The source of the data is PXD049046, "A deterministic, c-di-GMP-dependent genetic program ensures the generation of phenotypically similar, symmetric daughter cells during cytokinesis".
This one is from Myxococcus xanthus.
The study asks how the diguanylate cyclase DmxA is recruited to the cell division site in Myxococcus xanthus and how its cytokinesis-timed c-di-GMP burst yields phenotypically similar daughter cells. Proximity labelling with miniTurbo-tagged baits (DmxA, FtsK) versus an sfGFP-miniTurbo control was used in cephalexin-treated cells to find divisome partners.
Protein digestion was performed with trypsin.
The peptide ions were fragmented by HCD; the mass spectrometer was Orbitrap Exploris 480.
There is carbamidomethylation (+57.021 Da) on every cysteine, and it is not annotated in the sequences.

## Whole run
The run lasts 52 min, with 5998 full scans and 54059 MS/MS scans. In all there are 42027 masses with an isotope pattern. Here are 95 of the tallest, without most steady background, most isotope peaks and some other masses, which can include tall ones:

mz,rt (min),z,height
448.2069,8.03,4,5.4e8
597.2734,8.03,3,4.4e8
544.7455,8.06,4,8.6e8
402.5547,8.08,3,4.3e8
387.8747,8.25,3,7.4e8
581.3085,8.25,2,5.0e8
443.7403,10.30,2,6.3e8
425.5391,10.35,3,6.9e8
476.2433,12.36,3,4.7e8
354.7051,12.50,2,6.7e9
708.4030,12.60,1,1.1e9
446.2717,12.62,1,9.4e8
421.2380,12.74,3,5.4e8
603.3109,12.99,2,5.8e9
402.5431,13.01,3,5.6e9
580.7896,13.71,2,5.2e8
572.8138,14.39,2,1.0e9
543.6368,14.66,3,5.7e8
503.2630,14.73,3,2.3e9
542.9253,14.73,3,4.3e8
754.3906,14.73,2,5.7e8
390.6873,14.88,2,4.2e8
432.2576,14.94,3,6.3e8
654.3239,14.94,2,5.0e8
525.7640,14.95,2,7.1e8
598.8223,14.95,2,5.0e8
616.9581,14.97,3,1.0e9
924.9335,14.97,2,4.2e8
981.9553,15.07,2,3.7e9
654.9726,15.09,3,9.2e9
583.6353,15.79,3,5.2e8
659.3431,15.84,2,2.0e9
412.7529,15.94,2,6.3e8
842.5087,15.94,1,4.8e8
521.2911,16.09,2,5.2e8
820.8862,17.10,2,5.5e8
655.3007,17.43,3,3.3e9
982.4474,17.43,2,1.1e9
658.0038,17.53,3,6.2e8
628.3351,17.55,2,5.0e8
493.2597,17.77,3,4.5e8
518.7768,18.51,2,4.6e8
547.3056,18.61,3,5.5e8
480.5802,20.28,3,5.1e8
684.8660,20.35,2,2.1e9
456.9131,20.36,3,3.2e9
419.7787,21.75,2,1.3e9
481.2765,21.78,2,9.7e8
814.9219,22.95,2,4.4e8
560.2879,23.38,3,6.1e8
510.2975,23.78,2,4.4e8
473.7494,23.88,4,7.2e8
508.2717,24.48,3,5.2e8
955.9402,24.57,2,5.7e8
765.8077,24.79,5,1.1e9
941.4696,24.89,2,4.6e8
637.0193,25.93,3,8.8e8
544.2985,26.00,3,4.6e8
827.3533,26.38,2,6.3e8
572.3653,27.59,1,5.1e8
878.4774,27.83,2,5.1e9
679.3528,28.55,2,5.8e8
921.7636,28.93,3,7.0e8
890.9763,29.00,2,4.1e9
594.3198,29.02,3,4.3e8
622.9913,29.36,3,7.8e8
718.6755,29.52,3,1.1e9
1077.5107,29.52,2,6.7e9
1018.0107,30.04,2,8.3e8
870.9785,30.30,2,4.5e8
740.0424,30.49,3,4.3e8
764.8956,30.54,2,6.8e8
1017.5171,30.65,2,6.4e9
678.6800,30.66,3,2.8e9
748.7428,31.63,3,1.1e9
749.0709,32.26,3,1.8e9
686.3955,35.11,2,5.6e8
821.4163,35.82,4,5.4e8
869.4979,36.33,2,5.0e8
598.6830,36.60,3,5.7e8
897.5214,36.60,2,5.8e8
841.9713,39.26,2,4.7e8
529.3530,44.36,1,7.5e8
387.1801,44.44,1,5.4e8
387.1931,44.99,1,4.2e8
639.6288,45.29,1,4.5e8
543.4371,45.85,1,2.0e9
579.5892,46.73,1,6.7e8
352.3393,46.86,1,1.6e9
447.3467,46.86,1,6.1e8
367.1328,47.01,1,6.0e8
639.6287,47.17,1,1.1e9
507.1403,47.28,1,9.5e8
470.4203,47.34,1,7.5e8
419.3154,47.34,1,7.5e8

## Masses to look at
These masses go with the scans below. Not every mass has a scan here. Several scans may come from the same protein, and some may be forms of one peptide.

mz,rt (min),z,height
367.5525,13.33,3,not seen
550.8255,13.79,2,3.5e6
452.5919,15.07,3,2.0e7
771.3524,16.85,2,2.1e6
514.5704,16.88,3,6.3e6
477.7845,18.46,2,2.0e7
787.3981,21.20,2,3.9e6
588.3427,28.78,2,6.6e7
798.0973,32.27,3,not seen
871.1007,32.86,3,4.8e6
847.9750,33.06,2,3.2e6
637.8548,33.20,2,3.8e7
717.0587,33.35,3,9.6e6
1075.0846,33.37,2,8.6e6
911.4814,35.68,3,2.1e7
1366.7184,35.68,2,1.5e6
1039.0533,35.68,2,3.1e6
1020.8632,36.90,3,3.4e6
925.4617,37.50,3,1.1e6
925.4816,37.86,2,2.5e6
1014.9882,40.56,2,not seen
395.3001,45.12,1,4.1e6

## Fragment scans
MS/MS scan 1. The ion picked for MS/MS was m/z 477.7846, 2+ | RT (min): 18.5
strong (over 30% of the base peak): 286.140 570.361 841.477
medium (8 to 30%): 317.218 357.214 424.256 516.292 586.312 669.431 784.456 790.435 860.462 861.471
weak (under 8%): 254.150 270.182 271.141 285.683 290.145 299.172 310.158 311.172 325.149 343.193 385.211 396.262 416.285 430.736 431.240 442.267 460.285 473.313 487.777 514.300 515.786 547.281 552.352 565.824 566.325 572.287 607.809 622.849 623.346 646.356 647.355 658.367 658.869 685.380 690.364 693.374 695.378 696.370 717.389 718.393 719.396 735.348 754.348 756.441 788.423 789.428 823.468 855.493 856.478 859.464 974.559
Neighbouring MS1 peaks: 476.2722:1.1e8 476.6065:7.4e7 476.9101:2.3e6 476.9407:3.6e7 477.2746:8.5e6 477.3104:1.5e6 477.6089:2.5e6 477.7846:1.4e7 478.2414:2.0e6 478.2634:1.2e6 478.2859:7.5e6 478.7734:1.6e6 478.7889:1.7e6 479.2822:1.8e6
Possible identities:
#1 LGDVPGVGIK (confidence 0.99)
Protein: Transcription termination/antitermination protein NusA (nusA, Q1DAM8)
What each peak is: y(3) +GIK (317.22), y(4) +V (416.29), y(5) +G (473.31), y(6) +P (570.36), y(6)(2+) (285.68), y(7) +V (669.43), y(8) +D (784.46), y(9) +G (841.48), b(3) +LGD (286.14), b(4) +V (385.21), b(8) (695.38), y(9)-H2O (823.47), a(4) (357.21), VPG internal (254.15), VGI internal (270.18), PGVG internal (311.17), PGVGI internal (424.26)
Another precursor seems to contribute: IANVGLAAAVKEDR, 3+, precursor 476.27. Ions: y(2) (290.15), b(3) (299.17), y(4) (547.28), y(5) (646.36), y(6) (717.39), y(7) (788.42), y(8) (859.46)

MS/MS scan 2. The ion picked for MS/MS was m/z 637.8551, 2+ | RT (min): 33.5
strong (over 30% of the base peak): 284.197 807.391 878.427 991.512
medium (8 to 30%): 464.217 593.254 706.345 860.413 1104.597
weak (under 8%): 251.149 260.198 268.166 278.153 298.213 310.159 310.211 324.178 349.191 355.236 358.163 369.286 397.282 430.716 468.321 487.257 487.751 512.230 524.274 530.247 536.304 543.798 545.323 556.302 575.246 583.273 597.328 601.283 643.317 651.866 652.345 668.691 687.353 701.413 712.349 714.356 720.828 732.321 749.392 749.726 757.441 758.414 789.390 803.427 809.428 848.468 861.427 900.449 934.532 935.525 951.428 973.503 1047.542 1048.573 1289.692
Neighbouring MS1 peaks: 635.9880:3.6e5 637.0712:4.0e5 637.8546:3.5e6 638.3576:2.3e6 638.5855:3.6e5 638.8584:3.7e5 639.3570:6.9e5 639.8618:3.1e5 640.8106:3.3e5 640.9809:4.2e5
Possible identities:
#1 AVLIATLEDAMK (confidence 0.99)
Protein: Transcription termination/antitermination protein NusA (nusA, Q1DAM8)
What each peak is: y(2) +MK (278.15), y(3) +A (349.19), y(4) +D (464.22), y(5) +E (593.25), y(6) +L (706.35), y(7) +T (807.39), y(8) +A (878.43), y(9) +I (991.51), y(10) +L (1104.60), b(3) +AVL (284.20), b(4) +I (397.28), b(5) +A (468.32), y(5)-H2O (575.25), y(8)-H2O (860.41), y(8)-H2O(2+) (430.72), y(9)-H2O (973.50), y(9)-H2O(2+) (487.26), y(9)-NH3(2+) (487.75), y(10)-H2O(2+) (543.80), a(4) (369.29), LIA internal (298.21), LED internal (358.16)

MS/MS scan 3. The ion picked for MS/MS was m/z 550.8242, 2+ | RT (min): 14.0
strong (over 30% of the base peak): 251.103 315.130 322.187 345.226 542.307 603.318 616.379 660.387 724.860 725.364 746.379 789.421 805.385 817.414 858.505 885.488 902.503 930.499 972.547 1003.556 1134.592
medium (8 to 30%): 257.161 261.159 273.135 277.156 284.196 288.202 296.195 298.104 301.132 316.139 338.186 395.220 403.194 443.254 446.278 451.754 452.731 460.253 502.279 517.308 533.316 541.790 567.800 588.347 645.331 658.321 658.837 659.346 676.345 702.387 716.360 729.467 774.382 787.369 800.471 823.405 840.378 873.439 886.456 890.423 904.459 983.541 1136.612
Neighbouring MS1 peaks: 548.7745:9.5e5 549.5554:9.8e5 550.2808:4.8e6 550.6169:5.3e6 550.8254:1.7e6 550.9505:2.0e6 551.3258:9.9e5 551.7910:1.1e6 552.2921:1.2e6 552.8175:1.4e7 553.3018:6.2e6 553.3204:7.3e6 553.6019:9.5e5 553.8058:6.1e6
Possible identities:
#1 KNEIVTGIAR (confidence 0.90)
Protein: Transcription termination/antitermination protein NusA (nusA, Q1DAM8)
What each peak is: y(5) (517.31), y(6) +V (616.38), y(7) +I (729.47), y(8) +E (858.51), y(9) +N (972.55), p-NH3(2+) (542.31)
Another precursor seems to contribute: TVDQAMTISNKDVAR, 3+, precursor 550.28. Ions: y(3) (345.23), y(4) (460.25), y(5) (588.35), y(6) (702.39), y(7) (789.42), y(8) (902.50), y(9) (1003.56), y(10) (1134.59)

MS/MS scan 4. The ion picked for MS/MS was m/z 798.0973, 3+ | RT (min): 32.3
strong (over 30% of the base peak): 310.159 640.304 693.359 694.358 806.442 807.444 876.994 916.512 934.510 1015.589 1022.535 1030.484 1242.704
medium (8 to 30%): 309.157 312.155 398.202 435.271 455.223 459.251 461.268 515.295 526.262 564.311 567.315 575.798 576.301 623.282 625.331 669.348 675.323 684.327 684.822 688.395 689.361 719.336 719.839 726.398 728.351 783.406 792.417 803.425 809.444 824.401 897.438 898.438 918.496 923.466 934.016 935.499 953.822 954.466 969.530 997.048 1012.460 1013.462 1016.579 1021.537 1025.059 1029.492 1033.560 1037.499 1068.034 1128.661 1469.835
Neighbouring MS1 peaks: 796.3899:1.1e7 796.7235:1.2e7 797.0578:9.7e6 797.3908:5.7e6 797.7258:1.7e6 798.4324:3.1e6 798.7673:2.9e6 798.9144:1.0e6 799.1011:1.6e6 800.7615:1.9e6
Possible identities:
#1 PTQQANPSVNLNLVLDQVAKDK (confidence 0.99)
Protein: Transcription termination/antitermination protein NusA (nusA, Q1DAM8)
What each peak is: y(4) (461.27), y(6) +QV (688.40), y(7) +D (803.43), y(8) +L (916.51), y(9) +V (1015.59), y(10) +L (1128.66), y(11) +N (1242.70), y(13) +NL (1469.84), y(16)(2+) +PSV (876.99), y(17)(2+) +N (934.02), y(18)(2+) +A (969.53), y(19)(2+) +Q (1033.56), b(4) (455.22), b(5) +A (526.26), b(6) +N (640.30), b(8) +PS (824.40), b(9) +V (923.47), b(10) +N (1037.50), y(19)-NH3(2+) (1025.06), b(3)-H2O (309.16), b(6)-NH3 (623.28), b(7)-H2O (719.34), p-NH3(3+) (792.42), NPSV internal (398.20), PSVNLN internal (625.33), y(17)(2+) isotope (934.51)

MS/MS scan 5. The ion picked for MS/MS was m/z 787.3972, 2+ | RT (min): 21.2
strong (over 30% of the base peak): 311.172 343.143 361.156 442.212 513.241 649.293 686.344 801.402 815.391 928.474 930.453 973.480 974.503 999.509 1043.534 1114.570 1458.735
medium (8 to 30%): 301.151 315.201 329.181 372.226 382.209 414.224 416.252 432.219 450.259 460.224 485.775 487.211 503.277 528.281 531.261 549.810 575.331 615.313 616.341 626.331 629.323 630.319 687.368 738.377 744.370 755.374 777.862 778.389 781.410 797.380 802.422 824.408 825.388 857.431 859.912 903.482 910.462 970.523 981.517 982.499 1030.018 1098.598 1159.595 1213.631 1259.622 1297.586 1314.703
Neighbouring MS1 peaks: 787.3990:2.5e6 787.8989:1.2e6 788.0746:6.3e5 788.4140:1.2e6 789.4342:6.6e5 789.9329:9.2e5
Possible identities:
#1 GAMTVALEGGAEATKAP (confidence 0.99)
Protein: Transcription termination/antitermination protein NusA (nusA, Q1DAM8)
What each peak is: y(3) +KAP (315.20), y(4) +T (416.25), y(6) +EA (616.34), y(7) +A (687.37), y(9) +GG (801.40), y(10) +E (930.45), y(11) +L (1043.53), y(12) +A (1114.57), y(13) +V (1213.63), y(14) +T (1314.70), b(4) (361.16), b(5) +V (460.22), b(6) +A (531.26), b(16) (1458.74), b(4)-H2O (343.14), b(5)-H2O (442.21), b(6)-H2O (513.24), b(7)-H2O (626.33), b(8)-H2O (755.37), p-H2O(2+) (778.39), ATKA internal (372.23)

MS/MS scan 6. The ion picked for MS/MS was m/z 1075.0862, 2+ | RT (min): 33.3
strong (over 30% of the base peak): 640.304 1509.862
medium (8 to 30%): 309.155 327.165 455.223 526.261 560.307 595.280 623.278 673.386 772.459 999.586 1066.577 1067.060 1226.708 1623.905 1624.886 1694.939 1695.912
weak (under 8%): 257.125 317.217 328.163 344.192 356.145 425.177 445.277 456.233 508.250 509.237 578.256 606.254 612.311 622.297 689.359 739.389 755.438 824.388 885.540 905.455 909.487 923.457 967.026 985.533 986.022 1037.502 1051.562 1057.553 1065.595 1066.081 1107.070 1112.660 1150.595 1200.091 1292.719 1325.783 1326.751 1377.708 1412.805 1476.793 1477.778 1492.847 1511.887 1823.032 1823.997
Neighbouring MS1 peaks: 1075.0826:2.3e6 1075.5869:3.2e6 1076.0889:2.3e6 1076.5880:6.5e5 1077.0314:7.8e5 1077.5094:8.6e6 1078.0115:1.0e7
Relative to scan 4, this peptide measures about 243.11 Da lighter. Recurring here: scan 4's b(4), b(5), b(6), b(8), b(9) and b(10). Shifted by that mass: that scan's y(6) to 445.28 (y(4) here), y(7) to 560.31 (y(5) here), y(8) to 673.39 (y(6) here), y(9) to 772.46 (y(7) here), y(10) to 885.54 (y(8) here).
Possible identities:
#1 PTQQANPSVNLNLVLDQVAK (confidence 0.99)
Protein: Transcription termination/antitermination protein NusA (nusA, Q1DAM8)
What each peak is: y(3) +VAK (317.22), y(4) +Q (445.28), y(5) +D (560.31), y(6) +L (673.39), y(7) +V (772.46), y(8) +L (885.54), y(9) +N (999.59), y(10) +L (1112.66), y(11) +N (1226.71), y(12) +V (1325.78), y(13) +S (1412.81), y(14) +P (1509.86), y(14)(2+) (755.44), y(15) +N (1623.91), y(16) +A (1694.94), b(3) +PTQ (327.17), b(4) +Q (455.22), b(5) +A (526.26), b(6) +N (640.30), b(8) +PS (824.39), b(9) +V (923.46), b(10) +N (1037.50), b(11) +L (1150.60), b(13) +NL (1377.71), b(14) +V (1476.79), y(14)-NH3 (1492.85), y(18)-H2O(2+) (967.03), b(3)-H2O (309.16), b(5)-H2O (508.25), b(5)-NH3 (509.24), b(6)-H2O (622.30), b(6)-NH3 (623.28), b(9)-H2O (905.46), a(6) (612.31), p-H2O(2+) (1066.08), p-NH3(2+) (1066.58), QQ internal (257.13), QQA internal (328.16)

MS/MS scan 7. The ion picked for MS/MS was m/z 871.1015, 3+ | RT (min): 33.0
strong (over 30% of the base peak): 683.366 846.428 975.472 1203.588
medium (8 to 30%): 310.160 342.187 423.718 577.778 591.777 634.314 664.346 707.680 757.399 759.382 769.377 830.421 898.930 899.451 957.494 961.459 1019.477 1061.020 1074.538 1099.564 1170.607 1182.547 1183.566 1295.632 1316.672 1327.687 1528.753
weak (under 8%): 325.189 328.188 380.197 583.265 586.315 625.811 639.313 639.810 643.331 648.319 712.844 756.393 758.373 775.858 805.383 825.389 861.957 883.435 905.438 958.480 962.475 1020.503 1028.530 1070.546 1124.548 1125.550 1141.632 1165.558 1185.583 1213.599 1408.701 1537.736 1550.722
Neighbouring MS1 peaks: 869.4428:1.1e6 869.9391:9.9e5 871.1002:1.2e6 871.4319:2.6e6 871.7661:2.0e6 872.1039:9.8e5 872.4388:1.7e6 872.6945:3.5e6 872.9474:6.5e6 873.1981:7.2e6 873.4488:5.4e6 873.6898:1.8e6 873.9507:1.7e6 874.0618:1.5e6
Possible identities: none found
A peptide near this m/z would explain some peaks: VIDGSVAADFTYEIIK, 2+, precursor 870.96. Ions: b(3) (328.19), b(10) (975.47), y(8) (1028.53), y(9) (1099.56), y(10) (1170.61), y(14) (1528.75)

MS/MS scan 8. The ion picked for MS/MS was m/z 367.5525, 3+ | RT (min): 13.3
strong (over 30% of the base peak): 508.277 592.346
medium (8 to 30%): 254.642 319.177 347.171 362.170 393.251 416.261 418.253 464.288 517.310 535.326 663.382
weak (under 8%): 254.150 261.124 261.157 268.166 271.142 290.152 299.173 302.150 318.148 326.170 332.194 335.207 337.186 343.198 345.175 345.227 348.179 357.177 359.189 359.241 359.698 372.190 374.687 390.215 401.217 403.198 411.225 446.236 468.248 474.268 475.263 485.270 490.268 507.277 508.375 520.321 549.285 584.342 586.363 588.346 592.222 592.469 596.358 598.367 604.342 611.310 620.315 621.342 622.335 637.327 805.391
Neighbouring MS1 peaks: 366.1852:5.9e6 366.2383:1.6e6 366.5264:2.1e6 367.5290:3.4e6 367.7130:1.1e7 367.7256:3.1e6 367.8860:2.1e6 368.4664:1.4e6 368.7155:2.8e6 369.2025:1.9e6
Possible identities:
#1 KNEIVTGIAR (confidence 0.90)
Protein: Transcription termination/antitermination protein NusA (nusA, Q1DAM8)
What each peak is: y(3) +IAR (359.24), y(4) +G (416.26), y(5) +T (517.31), b(3) +KNE (372.19), b(4) +I (485.27), b(5) +V (584.34), b(6)(2+) +T (343.20), y(6)-H2O (598.37), b(4)-NH3 (468.25)
Another precursor seems to contribute: AAGAAFVK, 2+, precursor 367.71. Ions: b(4) (271.14), y(3) (393.25), y(4) (464.29), y(5) (535.33), y(6) (592.35), y(7) (663.38)

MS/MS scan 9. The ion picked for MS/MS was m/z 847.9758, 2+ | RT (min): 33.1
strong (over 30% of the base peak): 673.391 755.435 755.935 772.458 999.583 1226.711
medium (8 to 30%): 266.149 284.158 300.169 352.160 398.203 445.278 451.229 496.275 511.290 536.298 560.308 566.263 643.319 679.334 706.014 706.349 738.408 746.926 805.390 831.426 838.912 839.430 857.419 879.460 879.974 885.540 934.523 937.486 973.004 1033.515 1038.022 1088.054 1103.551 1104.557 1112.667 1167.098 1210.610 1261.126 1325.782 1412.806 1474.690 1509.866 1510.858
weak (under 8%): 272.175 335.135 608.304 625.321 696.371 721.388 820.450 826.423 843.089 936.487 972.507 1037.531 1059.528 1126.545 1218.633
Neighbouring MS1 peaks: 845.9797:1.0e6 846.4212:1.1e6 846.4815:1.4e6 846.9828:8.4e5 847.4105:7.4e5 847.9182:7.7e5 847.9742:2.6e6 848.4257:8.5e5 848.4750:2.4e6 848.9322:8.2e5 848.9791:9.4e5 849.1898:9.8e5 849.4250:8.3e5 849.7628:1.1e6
Against scan 6, this peptide measures about 454.22 Da lighter. The peaks in common include scan 6's y(8), y(9), y(10), y(11), y(12), y(13), y(14) and y(14)(2+). Moved by the same mass: that scan's b(11) to 696.37 (b(7) here).
Possible identities:
#1 ANPSVNLNLVLDQVAK (confidence 0.99)
Protein: Transcription termination/antitermination protein NusA (nusA, Q1DAM8)
What each peak is: y(4) (445.28), y(5) +D (560.31), y(6) +L (673.39), y(7) +V (772.46), y(8) +L (885.54), y(9) +N (999.58), y(10) +L (1112.67), y(11) +N (1226.71), y(12) +V (1325.78), y(13) +S (1412.81), y(14) +P (1509.87), y(14)(2+) (755.44), b(7) (696.37), y(14)-NH3(2+) (746.93), b(4)-H2O (352.16), b(5)-H2O (451.23), b(6)-NH3 (566.26), b(7)-NH3 (679.33), NPSV internal (398.20), PSVNL internal (511.29), y(14)(2+) isotope (755.94), y(14) isotope (1510.86)

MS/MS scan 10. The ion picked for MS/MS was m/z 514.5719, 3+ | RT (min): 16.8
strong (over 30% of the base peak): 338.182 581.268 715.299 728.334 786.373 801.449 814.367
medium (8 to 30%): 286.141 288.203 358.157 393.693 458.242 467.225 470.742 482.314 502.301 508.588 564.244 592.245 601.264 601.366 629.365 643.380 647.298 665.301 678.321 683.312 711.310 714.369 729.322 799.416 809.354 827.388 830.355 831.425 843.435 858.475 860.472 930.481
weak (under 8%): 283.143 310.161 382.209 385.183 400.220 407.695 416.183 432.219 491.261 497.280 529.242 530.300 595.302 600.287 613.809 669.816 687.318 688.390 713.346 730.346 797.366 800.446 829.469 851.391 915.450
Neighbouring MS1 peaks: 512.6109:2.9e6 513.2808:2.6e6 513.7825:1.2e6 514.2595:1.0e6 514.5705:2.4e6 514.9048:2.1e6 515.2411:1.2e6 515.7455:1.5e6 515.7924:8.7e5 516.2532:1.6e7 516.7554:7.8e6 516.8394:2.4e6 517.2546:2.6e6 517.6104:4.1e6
Possible identities:
#1 DAERENVFNEYR (confidence 0.99)
Protein: Transcription termination/antitermination protein NusA (nusA, Q1DAM8)
What each peak is: y(2) +YR (338.18), y(3) +E (467.23), y(4) +N (581.27), y(5) +F (728.33), y(9)(2+) (613.81), y(10)(2+) +E (678.32), b(5) (601.26), b(6) +N (715.30), b(6)(2+) (358.16), b(7) +V (814.37), b(7)(2+) (407.70), y(4)-NH3 (564.24), y(5)-NH3 (711.31), y(10)-NH3(2+) (669.82), b(9)-H2O(2+) (529.24), a(7) (786.37)

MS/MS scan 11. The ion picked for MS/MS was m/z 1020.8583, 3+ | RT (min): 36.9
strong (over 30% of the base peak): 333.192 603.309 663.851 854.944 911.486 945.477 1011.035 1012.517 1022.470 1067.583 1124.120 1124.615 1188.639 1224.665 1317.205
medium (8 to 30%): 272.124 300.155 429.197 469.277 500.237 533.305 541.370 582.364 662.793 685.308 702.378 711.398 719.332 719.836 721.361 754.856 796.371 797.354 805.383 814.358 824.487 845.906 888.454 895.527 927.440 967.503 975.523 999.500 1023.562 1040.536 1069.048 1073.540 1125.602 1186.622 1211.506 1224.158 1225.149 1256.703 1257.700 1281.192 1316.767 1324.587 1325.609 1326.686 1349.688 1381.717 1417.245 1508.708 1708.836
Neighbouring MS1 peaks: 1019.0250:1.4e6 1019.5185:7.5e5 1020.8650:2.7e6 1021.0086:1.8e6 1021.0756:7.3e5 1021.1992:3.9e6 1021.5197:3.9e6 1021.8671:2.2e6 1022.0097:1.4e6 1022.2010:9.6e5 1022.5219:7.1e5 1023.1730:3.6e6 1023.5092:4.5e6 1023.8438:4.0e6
Possible identities:
#1 DIAEANAELLAQLPGIDPARIPSMQEAAR (confidence 0.90)
Protein: Transcription termination/antitermination protein NusA (nusA, Q1DAM8)
What each peak is: y(12) (1326.69), y(12)(2+) (663.85), y(13)(2+) +D (721.36), y(16)(2+) +PGI (854.94), y(17)(2+) +L (911.49), y(18)(2+) +Q (975.52), y(19)(2+) +A (1011.04), y(20)(2+) +L (1067.58), y(21)(2+) +L (1124.12), y(22)(2+) +E (1188.64), y(23)(2+) +A (1224.16), y(24)(2+) +N (1281.19), b(3) +DIA (300.16), b(4) +E (429.20), b(5) +A (500.24), b(7) +NA (685.31), b(8) +E (814.36), b(9) +L (927.44), b(10) +L (1040.54), AEA internal (272.12), y(21)(2+) isotope (1124.62), y(23)(2+) isotope (1224.67)

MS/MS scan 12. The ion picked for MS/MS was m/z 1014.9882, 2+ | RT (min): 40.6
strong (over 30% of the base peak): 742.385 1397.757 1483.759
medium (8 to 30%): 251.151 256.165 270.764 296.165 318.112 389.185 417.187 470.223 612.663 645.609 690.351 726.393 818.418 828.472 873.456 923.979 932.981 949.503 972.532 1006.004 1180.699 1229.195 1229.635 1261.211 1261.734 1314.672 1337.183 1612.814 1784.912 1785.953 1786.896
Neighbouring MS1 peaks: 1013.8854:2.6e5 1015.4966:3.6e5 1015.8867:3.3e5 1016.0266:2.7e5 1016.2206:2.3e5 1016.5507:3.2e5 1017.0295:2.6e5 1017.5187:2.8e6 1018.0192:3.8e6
Possible identities:
#1 GMEVEPGDELVFQIFYR (confidence 0.90)
Protein: Transcription termination/antitermination protein NusA (nusA, Q1DAM8)
What each peak is: y(5) (726.39), y(6) +F (873.46), y(7) +V (972.53), y(12) (1483.76), y(12)(2+) (742.39), y(13) +E (1612.81), b(3) +GME (318.11)

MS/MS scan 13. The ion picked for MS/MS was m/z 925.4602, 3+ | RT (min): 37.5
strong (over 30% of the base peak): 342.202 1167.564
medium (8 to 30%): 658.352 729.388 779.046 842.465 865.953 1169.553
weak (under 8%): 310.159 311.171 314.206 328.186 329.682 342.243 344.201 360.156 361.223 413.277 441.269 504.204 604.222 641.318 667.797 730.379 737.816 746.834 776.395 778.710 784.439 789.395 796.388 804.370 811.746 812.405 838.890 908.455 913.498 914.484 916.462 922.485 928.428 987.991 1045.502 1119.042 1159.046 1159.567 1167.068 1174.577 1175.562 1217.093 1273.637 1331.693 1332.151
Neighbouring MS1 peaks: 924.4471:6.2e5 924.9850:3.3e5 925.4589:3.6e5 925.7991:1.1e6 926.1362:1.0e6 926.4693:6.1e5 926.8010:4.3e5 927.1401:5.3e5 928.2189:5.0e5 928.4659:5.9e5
Possible identities:
#1 IDIVPFDEDPARFVCSALAPAEVSR (confidence 0.90)
Protein: Transcription termination/antitermination protein NusA (nusA, Q1DAM8)
What each peak is: y(3) +VSR (361.22), y(6) +PAE (658.35), y(6)(2+) (329.68), y(7) +A (729.39), y(8) +L (842.47), y(9) +A (913.50), y(16)(2+) (865.95), y(18)(2+) +ED (987.99), y(19)(2+) +D (1045.50), y(20)(2+) +F (1119.04), y(21)(2+) +P (1167.56), y(22)(2+) +V (1217.09), y(23)(2+) +I (1273.64), b(3) +IDI (342.20), b(4) +V (441.27), y(6)-NH3 (641.32), y(21)-NH3(2+) (1159.05), a(3) (314.21), a(4) (413.28), DIV internal (328.19), PFD internal (360.16), PFDED internal (604.22)

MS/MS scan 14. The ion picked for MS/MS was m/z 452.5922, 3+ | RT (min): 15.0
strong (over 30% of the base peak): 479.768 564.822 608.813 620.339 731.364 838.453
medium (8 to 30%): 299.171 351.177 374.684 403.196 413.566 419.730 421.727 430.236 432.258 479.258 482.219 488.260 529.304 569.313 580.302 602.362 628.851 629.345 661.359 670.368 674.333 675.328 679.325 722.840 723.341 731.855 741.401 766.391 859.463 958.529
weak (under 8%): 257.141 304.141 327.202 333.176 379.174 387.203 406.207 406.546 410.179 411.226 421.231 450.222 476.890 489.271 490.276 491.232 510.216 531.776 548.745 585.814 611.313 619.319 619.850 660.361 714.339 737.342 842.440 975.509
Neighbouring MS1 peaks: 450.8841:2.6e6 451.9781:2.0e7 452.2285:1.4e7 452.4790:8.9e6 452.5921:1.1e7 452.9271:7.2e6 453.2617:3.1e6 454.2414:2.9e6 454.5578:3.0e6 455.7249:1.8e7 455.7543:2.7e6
Possible identities:
#1 VQAVVQELRGEK (confidence 0.99)
Protein: Transcription termination/antitermination protein NusA (nusA, Q1DAM8)
What each peak is: y(3) +GEK (333.18), y(5) +LR (602.36), y(7) +QE (859.46), y(7)(2+) (430.24), y(8) +V (958.53), y(8)(2+) (479.77), y(9)(2+) +V (529.30), y(10)(2+) +A (564.82), y(11)(2+) +Q (628.85), b(3) +VQA (299.17), y(7)-NH3 (842.44), y(7)-H2O(2+) (421.23), y(11)-H2O(2+) (619.85), y(11)-NH3(2+) (620.34), VVQ internal (327.20)
Another precursor seems to contribute: MVINMGPSHPATHGTVR, 4+, precursor 451.98. Ions: y(4) (432.26), y(5) (569.31), y(7) (741.40), y(8) (838.45), y(9) (975.51)

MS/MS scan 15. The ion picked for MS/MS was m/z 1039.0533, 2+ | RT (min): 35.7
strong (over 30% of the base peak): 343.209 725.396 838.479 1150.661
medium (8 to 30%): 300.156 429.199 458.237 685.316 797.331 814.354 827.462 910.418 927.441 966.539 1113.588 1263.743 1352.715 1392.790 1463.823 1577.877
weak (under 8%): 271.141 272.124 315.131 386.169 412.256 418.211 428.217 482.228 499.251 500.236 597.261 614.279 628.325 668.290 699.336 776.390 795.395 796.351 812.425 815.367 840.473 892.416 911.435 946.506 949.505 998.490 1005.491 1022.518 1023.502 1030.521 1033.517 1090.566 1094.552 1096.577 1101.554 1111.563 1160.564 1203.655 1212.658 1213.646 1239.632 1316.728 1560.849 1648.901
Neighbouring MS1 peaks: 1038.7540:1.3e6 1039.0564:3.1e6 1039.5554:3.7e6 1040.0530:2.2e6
Relative to scan 11, the neutral mass is about 983.46 Da lighter. The peaks in common include scan 11's b(3), b(4), b(5), b(7), b(8) and b(9).
Possible identities:
#1 DIAEANAELLAQLPGIDPAR (confidence 0.99)
Protein: Transcription termination/antitermination protein NusA (nusA, Q1DAM8)
What each peak is: y(3) +PAR (343.21), y(4) +D (458.24), y(7) +PGI (725.40), y(8) +L (838.48), y(9) +Q (966.54), y(11) +LA (1150.66), y(12) +L (1263.74), y(13) +E (1392.79), y(14) +A (1463.82), y(15) +N (1577.88), y(16) +A (1648.90), b(3) +DIA (300.16), b(4) +E (429.20), b(5) +A (500.24), b(6) +N (614.28), b(7) +A (685.32), b(8) +E (814.35), b(9) +L (927.44), b(11) +LA (1111.56), b(12) +Q (1239.63), b(13) +L (1352.72), y(9)-NH3 (949.51), y(15)-NH3 (1560.85), b(5)-H2O (482.23), b(7)-NH3 (668.29), b(8)-H2O (796.35), b(8)-NH3 (797.33), b(9)-NH3 (910.42), b(10)-H2O (1022.52), b(10)-NH3 (1023.50), AEA internal (272.12), EAN internal (315.13), AEAN internal (386.17), NAEL internal (428.22)

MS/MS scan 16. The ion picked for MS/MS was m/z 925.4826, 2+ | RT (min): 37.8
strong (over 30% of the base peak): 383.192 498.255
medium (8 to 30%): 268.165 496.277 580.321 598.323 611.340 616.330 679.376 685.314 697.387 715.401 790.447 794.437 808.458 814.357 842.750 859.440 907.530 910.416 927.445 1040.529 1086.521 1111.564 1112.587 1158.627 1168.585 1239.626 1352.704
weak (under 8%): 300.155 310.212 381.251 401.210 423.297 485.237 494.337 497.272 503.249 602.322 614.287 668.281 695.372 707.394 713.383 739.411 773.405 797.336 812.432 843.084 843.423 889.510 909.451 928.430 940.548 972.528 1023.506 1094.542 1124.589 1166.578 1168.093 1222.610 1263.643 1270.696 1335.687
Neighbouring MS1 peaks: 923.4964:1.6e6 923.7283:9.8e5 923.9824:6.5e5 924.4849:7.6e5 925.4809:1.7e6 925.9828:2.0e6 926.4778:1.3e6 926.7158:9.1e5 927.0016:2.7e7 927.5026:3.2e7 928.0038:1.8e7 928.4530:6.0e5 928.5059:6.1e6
Relative to scan 15, the neutral mass is about 227.14 Da lighter. Recurring here: that scan's b(3), b(6), b(7), b(8), b(9), b(11), b(12) and b(13). Shifted by that mass: scan 15's y(7) to 498.26 (y(5) here), y(8) to 611.34 (y(6) here), y(9) to 739.41 (y(7) here).
Possible identities:
#1 DIAEANAELLAQLPGIDP (confidence 0.99)
Protein: Transcription termination/antitermination protein NusA (nusA, Q1DAM8)
What each peak is: y(4) (401.21), y(5) +P (498.26), y(6) +L (611.34), y(7) +Q (739.41), b(3) +DIA (300.16), b(6) +EAN (614.29), b(7) +A (685.31), b(8) +E (814.36), b(9) +L (927.45), b(10) +L (1040.53), b(11) +A (1111.56), b(12) +Q (1239.63), b(13) +L (1352.70), y(4)-H2O (383.19), b(7)-NH3 (668.28), b(8)-NH3 (797.34), b(9)-NH3 (910.42), b(10)-NH3 (1023.51), b(11)-NH3 (1094.54), b(12)-NH3 (1222.61), b(13)-NH3 (1335.69), LPG internal (268.17), LPGI internal (381.25)

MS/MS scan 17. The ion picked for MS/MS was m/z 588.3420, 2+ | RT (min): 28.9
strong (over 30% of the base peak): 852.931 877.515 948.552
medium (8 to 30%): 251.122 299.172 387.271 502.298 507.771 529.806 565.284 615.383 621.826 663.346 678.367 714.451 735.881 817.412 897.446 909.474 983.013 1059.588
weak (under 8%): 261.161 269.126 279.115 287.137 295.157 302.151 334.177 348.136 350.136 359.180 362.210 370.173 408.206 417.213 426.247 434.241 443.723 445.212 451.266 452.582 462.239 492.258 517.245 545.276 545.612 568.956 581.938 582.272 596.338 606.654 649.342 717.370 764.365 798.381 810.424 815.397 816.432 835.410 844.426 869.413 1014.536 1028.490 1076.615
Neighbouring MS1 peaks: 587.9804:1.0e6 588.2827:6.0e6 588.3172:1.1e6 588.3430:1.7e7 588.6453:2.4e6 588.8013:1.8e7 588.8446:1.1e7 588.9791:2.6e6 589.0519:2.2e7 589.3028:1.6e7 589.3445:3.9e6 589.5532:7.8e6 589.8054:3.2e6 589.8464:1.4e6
Possible identities:
#1 VQAYVLDVLR (confidence 0.99)
Protein: Transcription termination/antitermination protein NusA (nusA, Q1DAM8)
What each peak is: y(3) +VLR (387.27), y(4) +D (502.30), y(5) +L (615.38), y(6) +V (714.45), y(7) +Y (877.52), y(8) +A (948.55), y(9) +Q (1076.62), b(3) +VQA (299.17), b(4) +Y (462.24), y(9)-NH3 (1059.59), y(9)-H2O(2+) (529.81), b(4)-NH3 (445.21), a(4) (434.24), AYV internal (334.18)
Another precursor seems to contribute: SHPAVPQVLADFAQQR, 3+, precursor 588.64. Ions: b(5) (492.26), y(5) (649.34), b(7) (717.37), y(6) (764.37), b(8) (816.43), y(7) (835.41)

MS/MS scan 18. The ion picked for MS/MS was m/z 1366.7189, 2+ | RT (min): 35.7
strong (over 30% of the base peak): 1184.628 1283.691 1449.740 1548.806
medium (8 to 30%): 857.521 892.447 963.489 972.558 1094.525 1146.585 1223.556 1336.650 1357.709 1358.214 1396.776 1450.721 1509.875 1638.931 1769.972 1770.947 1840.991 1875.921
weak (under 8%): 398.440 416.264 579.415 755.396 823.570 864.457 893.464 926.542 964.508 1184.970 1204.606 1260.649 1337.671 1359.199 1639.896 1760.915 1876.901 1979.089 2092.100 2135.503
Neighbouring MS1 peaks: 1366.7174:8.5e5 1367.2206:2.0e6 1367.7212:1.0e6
Possible identities:
#1 VIIDEANHAMELIVPDDQLSLAIGR (confidence 0.99)
Protein: Transcription termination/antitermination protein NusA (nusA, Q1DAM8)
What each peak is: y(4) (416.26), y(8) (857.52), y(9) +D (972.56), y(11) +PD (1184.63), y(12) +V (1283.69), y(13) +I (1396.78), y(14) +L (1509.88), y(15) +E (1638.93), y(16) +M (1769.97), y(17) +A (1840.99), y(19) +NH (2092.10), y(21)(2+) +EA (1146.59), y(23)(2+) +ID (1260.65), b(7) (755.40), b(8) +H (892.45), b(9) +A (963.49), b(10) +M (1094.53), b(11) +E (1223.56), b(12) +L (1336.65), b(13) +I (1449.74), b(14) +V (1548.81), b(16) +PD (1760.92), b(17) +D (1875.92), a(8) (864.46), p-H2O(2+) (1357.71), p-NH3(2+) (1358.21)

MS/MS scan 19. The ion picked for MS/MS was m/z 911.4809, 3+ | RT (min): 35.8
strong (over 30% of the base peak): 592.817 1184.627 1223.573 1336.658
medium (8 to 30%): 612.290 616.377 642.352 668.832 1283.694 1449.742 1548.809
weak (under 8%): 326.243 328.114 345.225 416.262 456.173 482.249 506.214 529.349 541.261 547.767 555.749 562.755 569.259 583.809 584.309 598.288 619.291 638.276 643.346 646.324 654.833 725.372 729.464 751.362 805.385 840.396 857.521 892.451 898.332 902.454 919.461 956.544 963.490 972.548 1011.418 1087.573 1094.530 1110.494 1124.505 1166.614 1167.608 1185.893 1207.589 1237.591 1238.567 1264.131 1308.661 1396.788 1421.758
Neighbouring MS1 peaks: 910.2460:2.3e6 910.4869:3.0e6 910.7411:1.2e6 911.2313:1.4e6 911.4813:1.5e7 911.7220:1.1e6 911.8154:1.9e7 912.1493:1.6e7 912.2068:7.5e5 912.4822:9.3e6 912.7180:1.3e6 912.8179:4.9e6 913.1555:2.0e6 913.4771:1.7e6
The same neutral mass as scan 18, at another charge and at about the same time. The peaks in common include scan 18's b(13), b(14), y(4), y(8), y(9), y(11), y(12) and y(13).
Possible identities:
#1 VIIDEANHAMELIVPDDQLSLAIGR (confidence 0.99)
Protein: Transcription termination/antitermination protein NusA (nusA, Q1DAM8)
What each peak is: y(3) +IGR (345.23), y(4) +A (416.26), y(5) +L (529.35), y(6) +S (616.38), y(7) +L (729.46), y(8) +Q (857.52), y(9) +D (972.55), y(10) +D (1087.57), y(11) +P (1184.63), y(11)(2+) (592.82), y(12) +V (1283.69), y(12)(2+) (642.35), y(13) +I (1396.79), b(3) +VII (326.24), b(8) (892.45), b(9) +A (963.49), b(9)(2+) (482.25), b(10) +M (1094.53), b(10)(2+) (547.77), b(11) +E (1223.57), b(11)(2+) (612.29), b(12) +L (1336.66), b(12)(2+) (668.83), b(13) +I (1449.74), b(13)(2+) (725.37), b(14) +V (1548.81), y(11)-H2O (1166.61), y(11)-NH3 (1167.61), y(11)-H2O(2+) (583.81), y(11)-NH3(2+) (584.31), y(24)-NH3(2+) (1308.66), PDD internal (328.11), PDDQ internal (456.17), PDDQL internal (569.26)

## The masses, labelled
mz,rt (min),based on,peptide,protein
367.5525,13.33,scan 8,KNEIVTGIAR,nusA
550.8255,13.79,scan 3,KNEIVTGIAR,nusA
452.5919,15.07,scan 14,VQAVVQELRGEK,nusA
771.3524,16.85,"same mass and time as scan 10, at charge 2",DAERENVFNEYR,nusA
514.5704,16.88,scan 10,DAERENVFNEYR,nusA
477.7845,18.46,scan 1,LGDVPGVGIK,nusA
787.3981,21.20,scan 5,GAMTVALEGGAEATKAP,nusA
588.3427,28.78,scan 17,VQAYVLDVLR,nusA
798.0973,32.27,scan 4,PTQQANPSVNLNLVLDQVAKDK,nusA
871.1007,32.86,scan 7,unknown,-
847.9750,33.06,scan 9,ANPSVNLNLVLDQVAK,nusA
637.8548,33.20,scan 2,AVLIATLEDAMK,nusA
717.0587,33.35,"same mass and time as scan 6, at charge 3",PTQQANPSVNLNLVLDQVAK,nusA
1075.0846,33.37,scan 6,PTQQANPSVNLNLVLDQVAK,nusA
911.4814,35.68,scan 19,VIIDEANHAMELIVPDDQLSLAIGR,nusA
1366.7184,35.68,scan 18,VIIDEANHAMELIVPDDQLSLAIGR,nusA
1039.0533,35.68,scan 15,DIAEANAELLAQLPGIDPAR,nusA
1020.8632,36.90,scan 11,DIAEANAELLAQLPGIDPARIPSMQEAAR,nusA
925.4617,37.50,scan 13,IDIVPFDEDPARFVCSALAPAEVSR,nusA
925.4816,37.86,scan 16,DIAEANAELLAQLPGIDP,nusA
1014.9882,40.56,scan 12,GMEVEPGDELVFQIFYR,nusA
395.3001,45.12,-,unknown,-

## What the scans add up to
- Scans 1, 2, 3, 4, 5, 6, 8, 9, 10, 11, 12, 13, 14, 15, 16, 17, 18 and 19: 16 peptides of Transcription termination/antitermination protein NusA (nusA, Q1DAM8). These scans cover residues 2-23, 28-39, 94-110, 155-166, 169-178, 213-222, 293-354, 413-441, 513-522 and 550-566 of its 566 residues.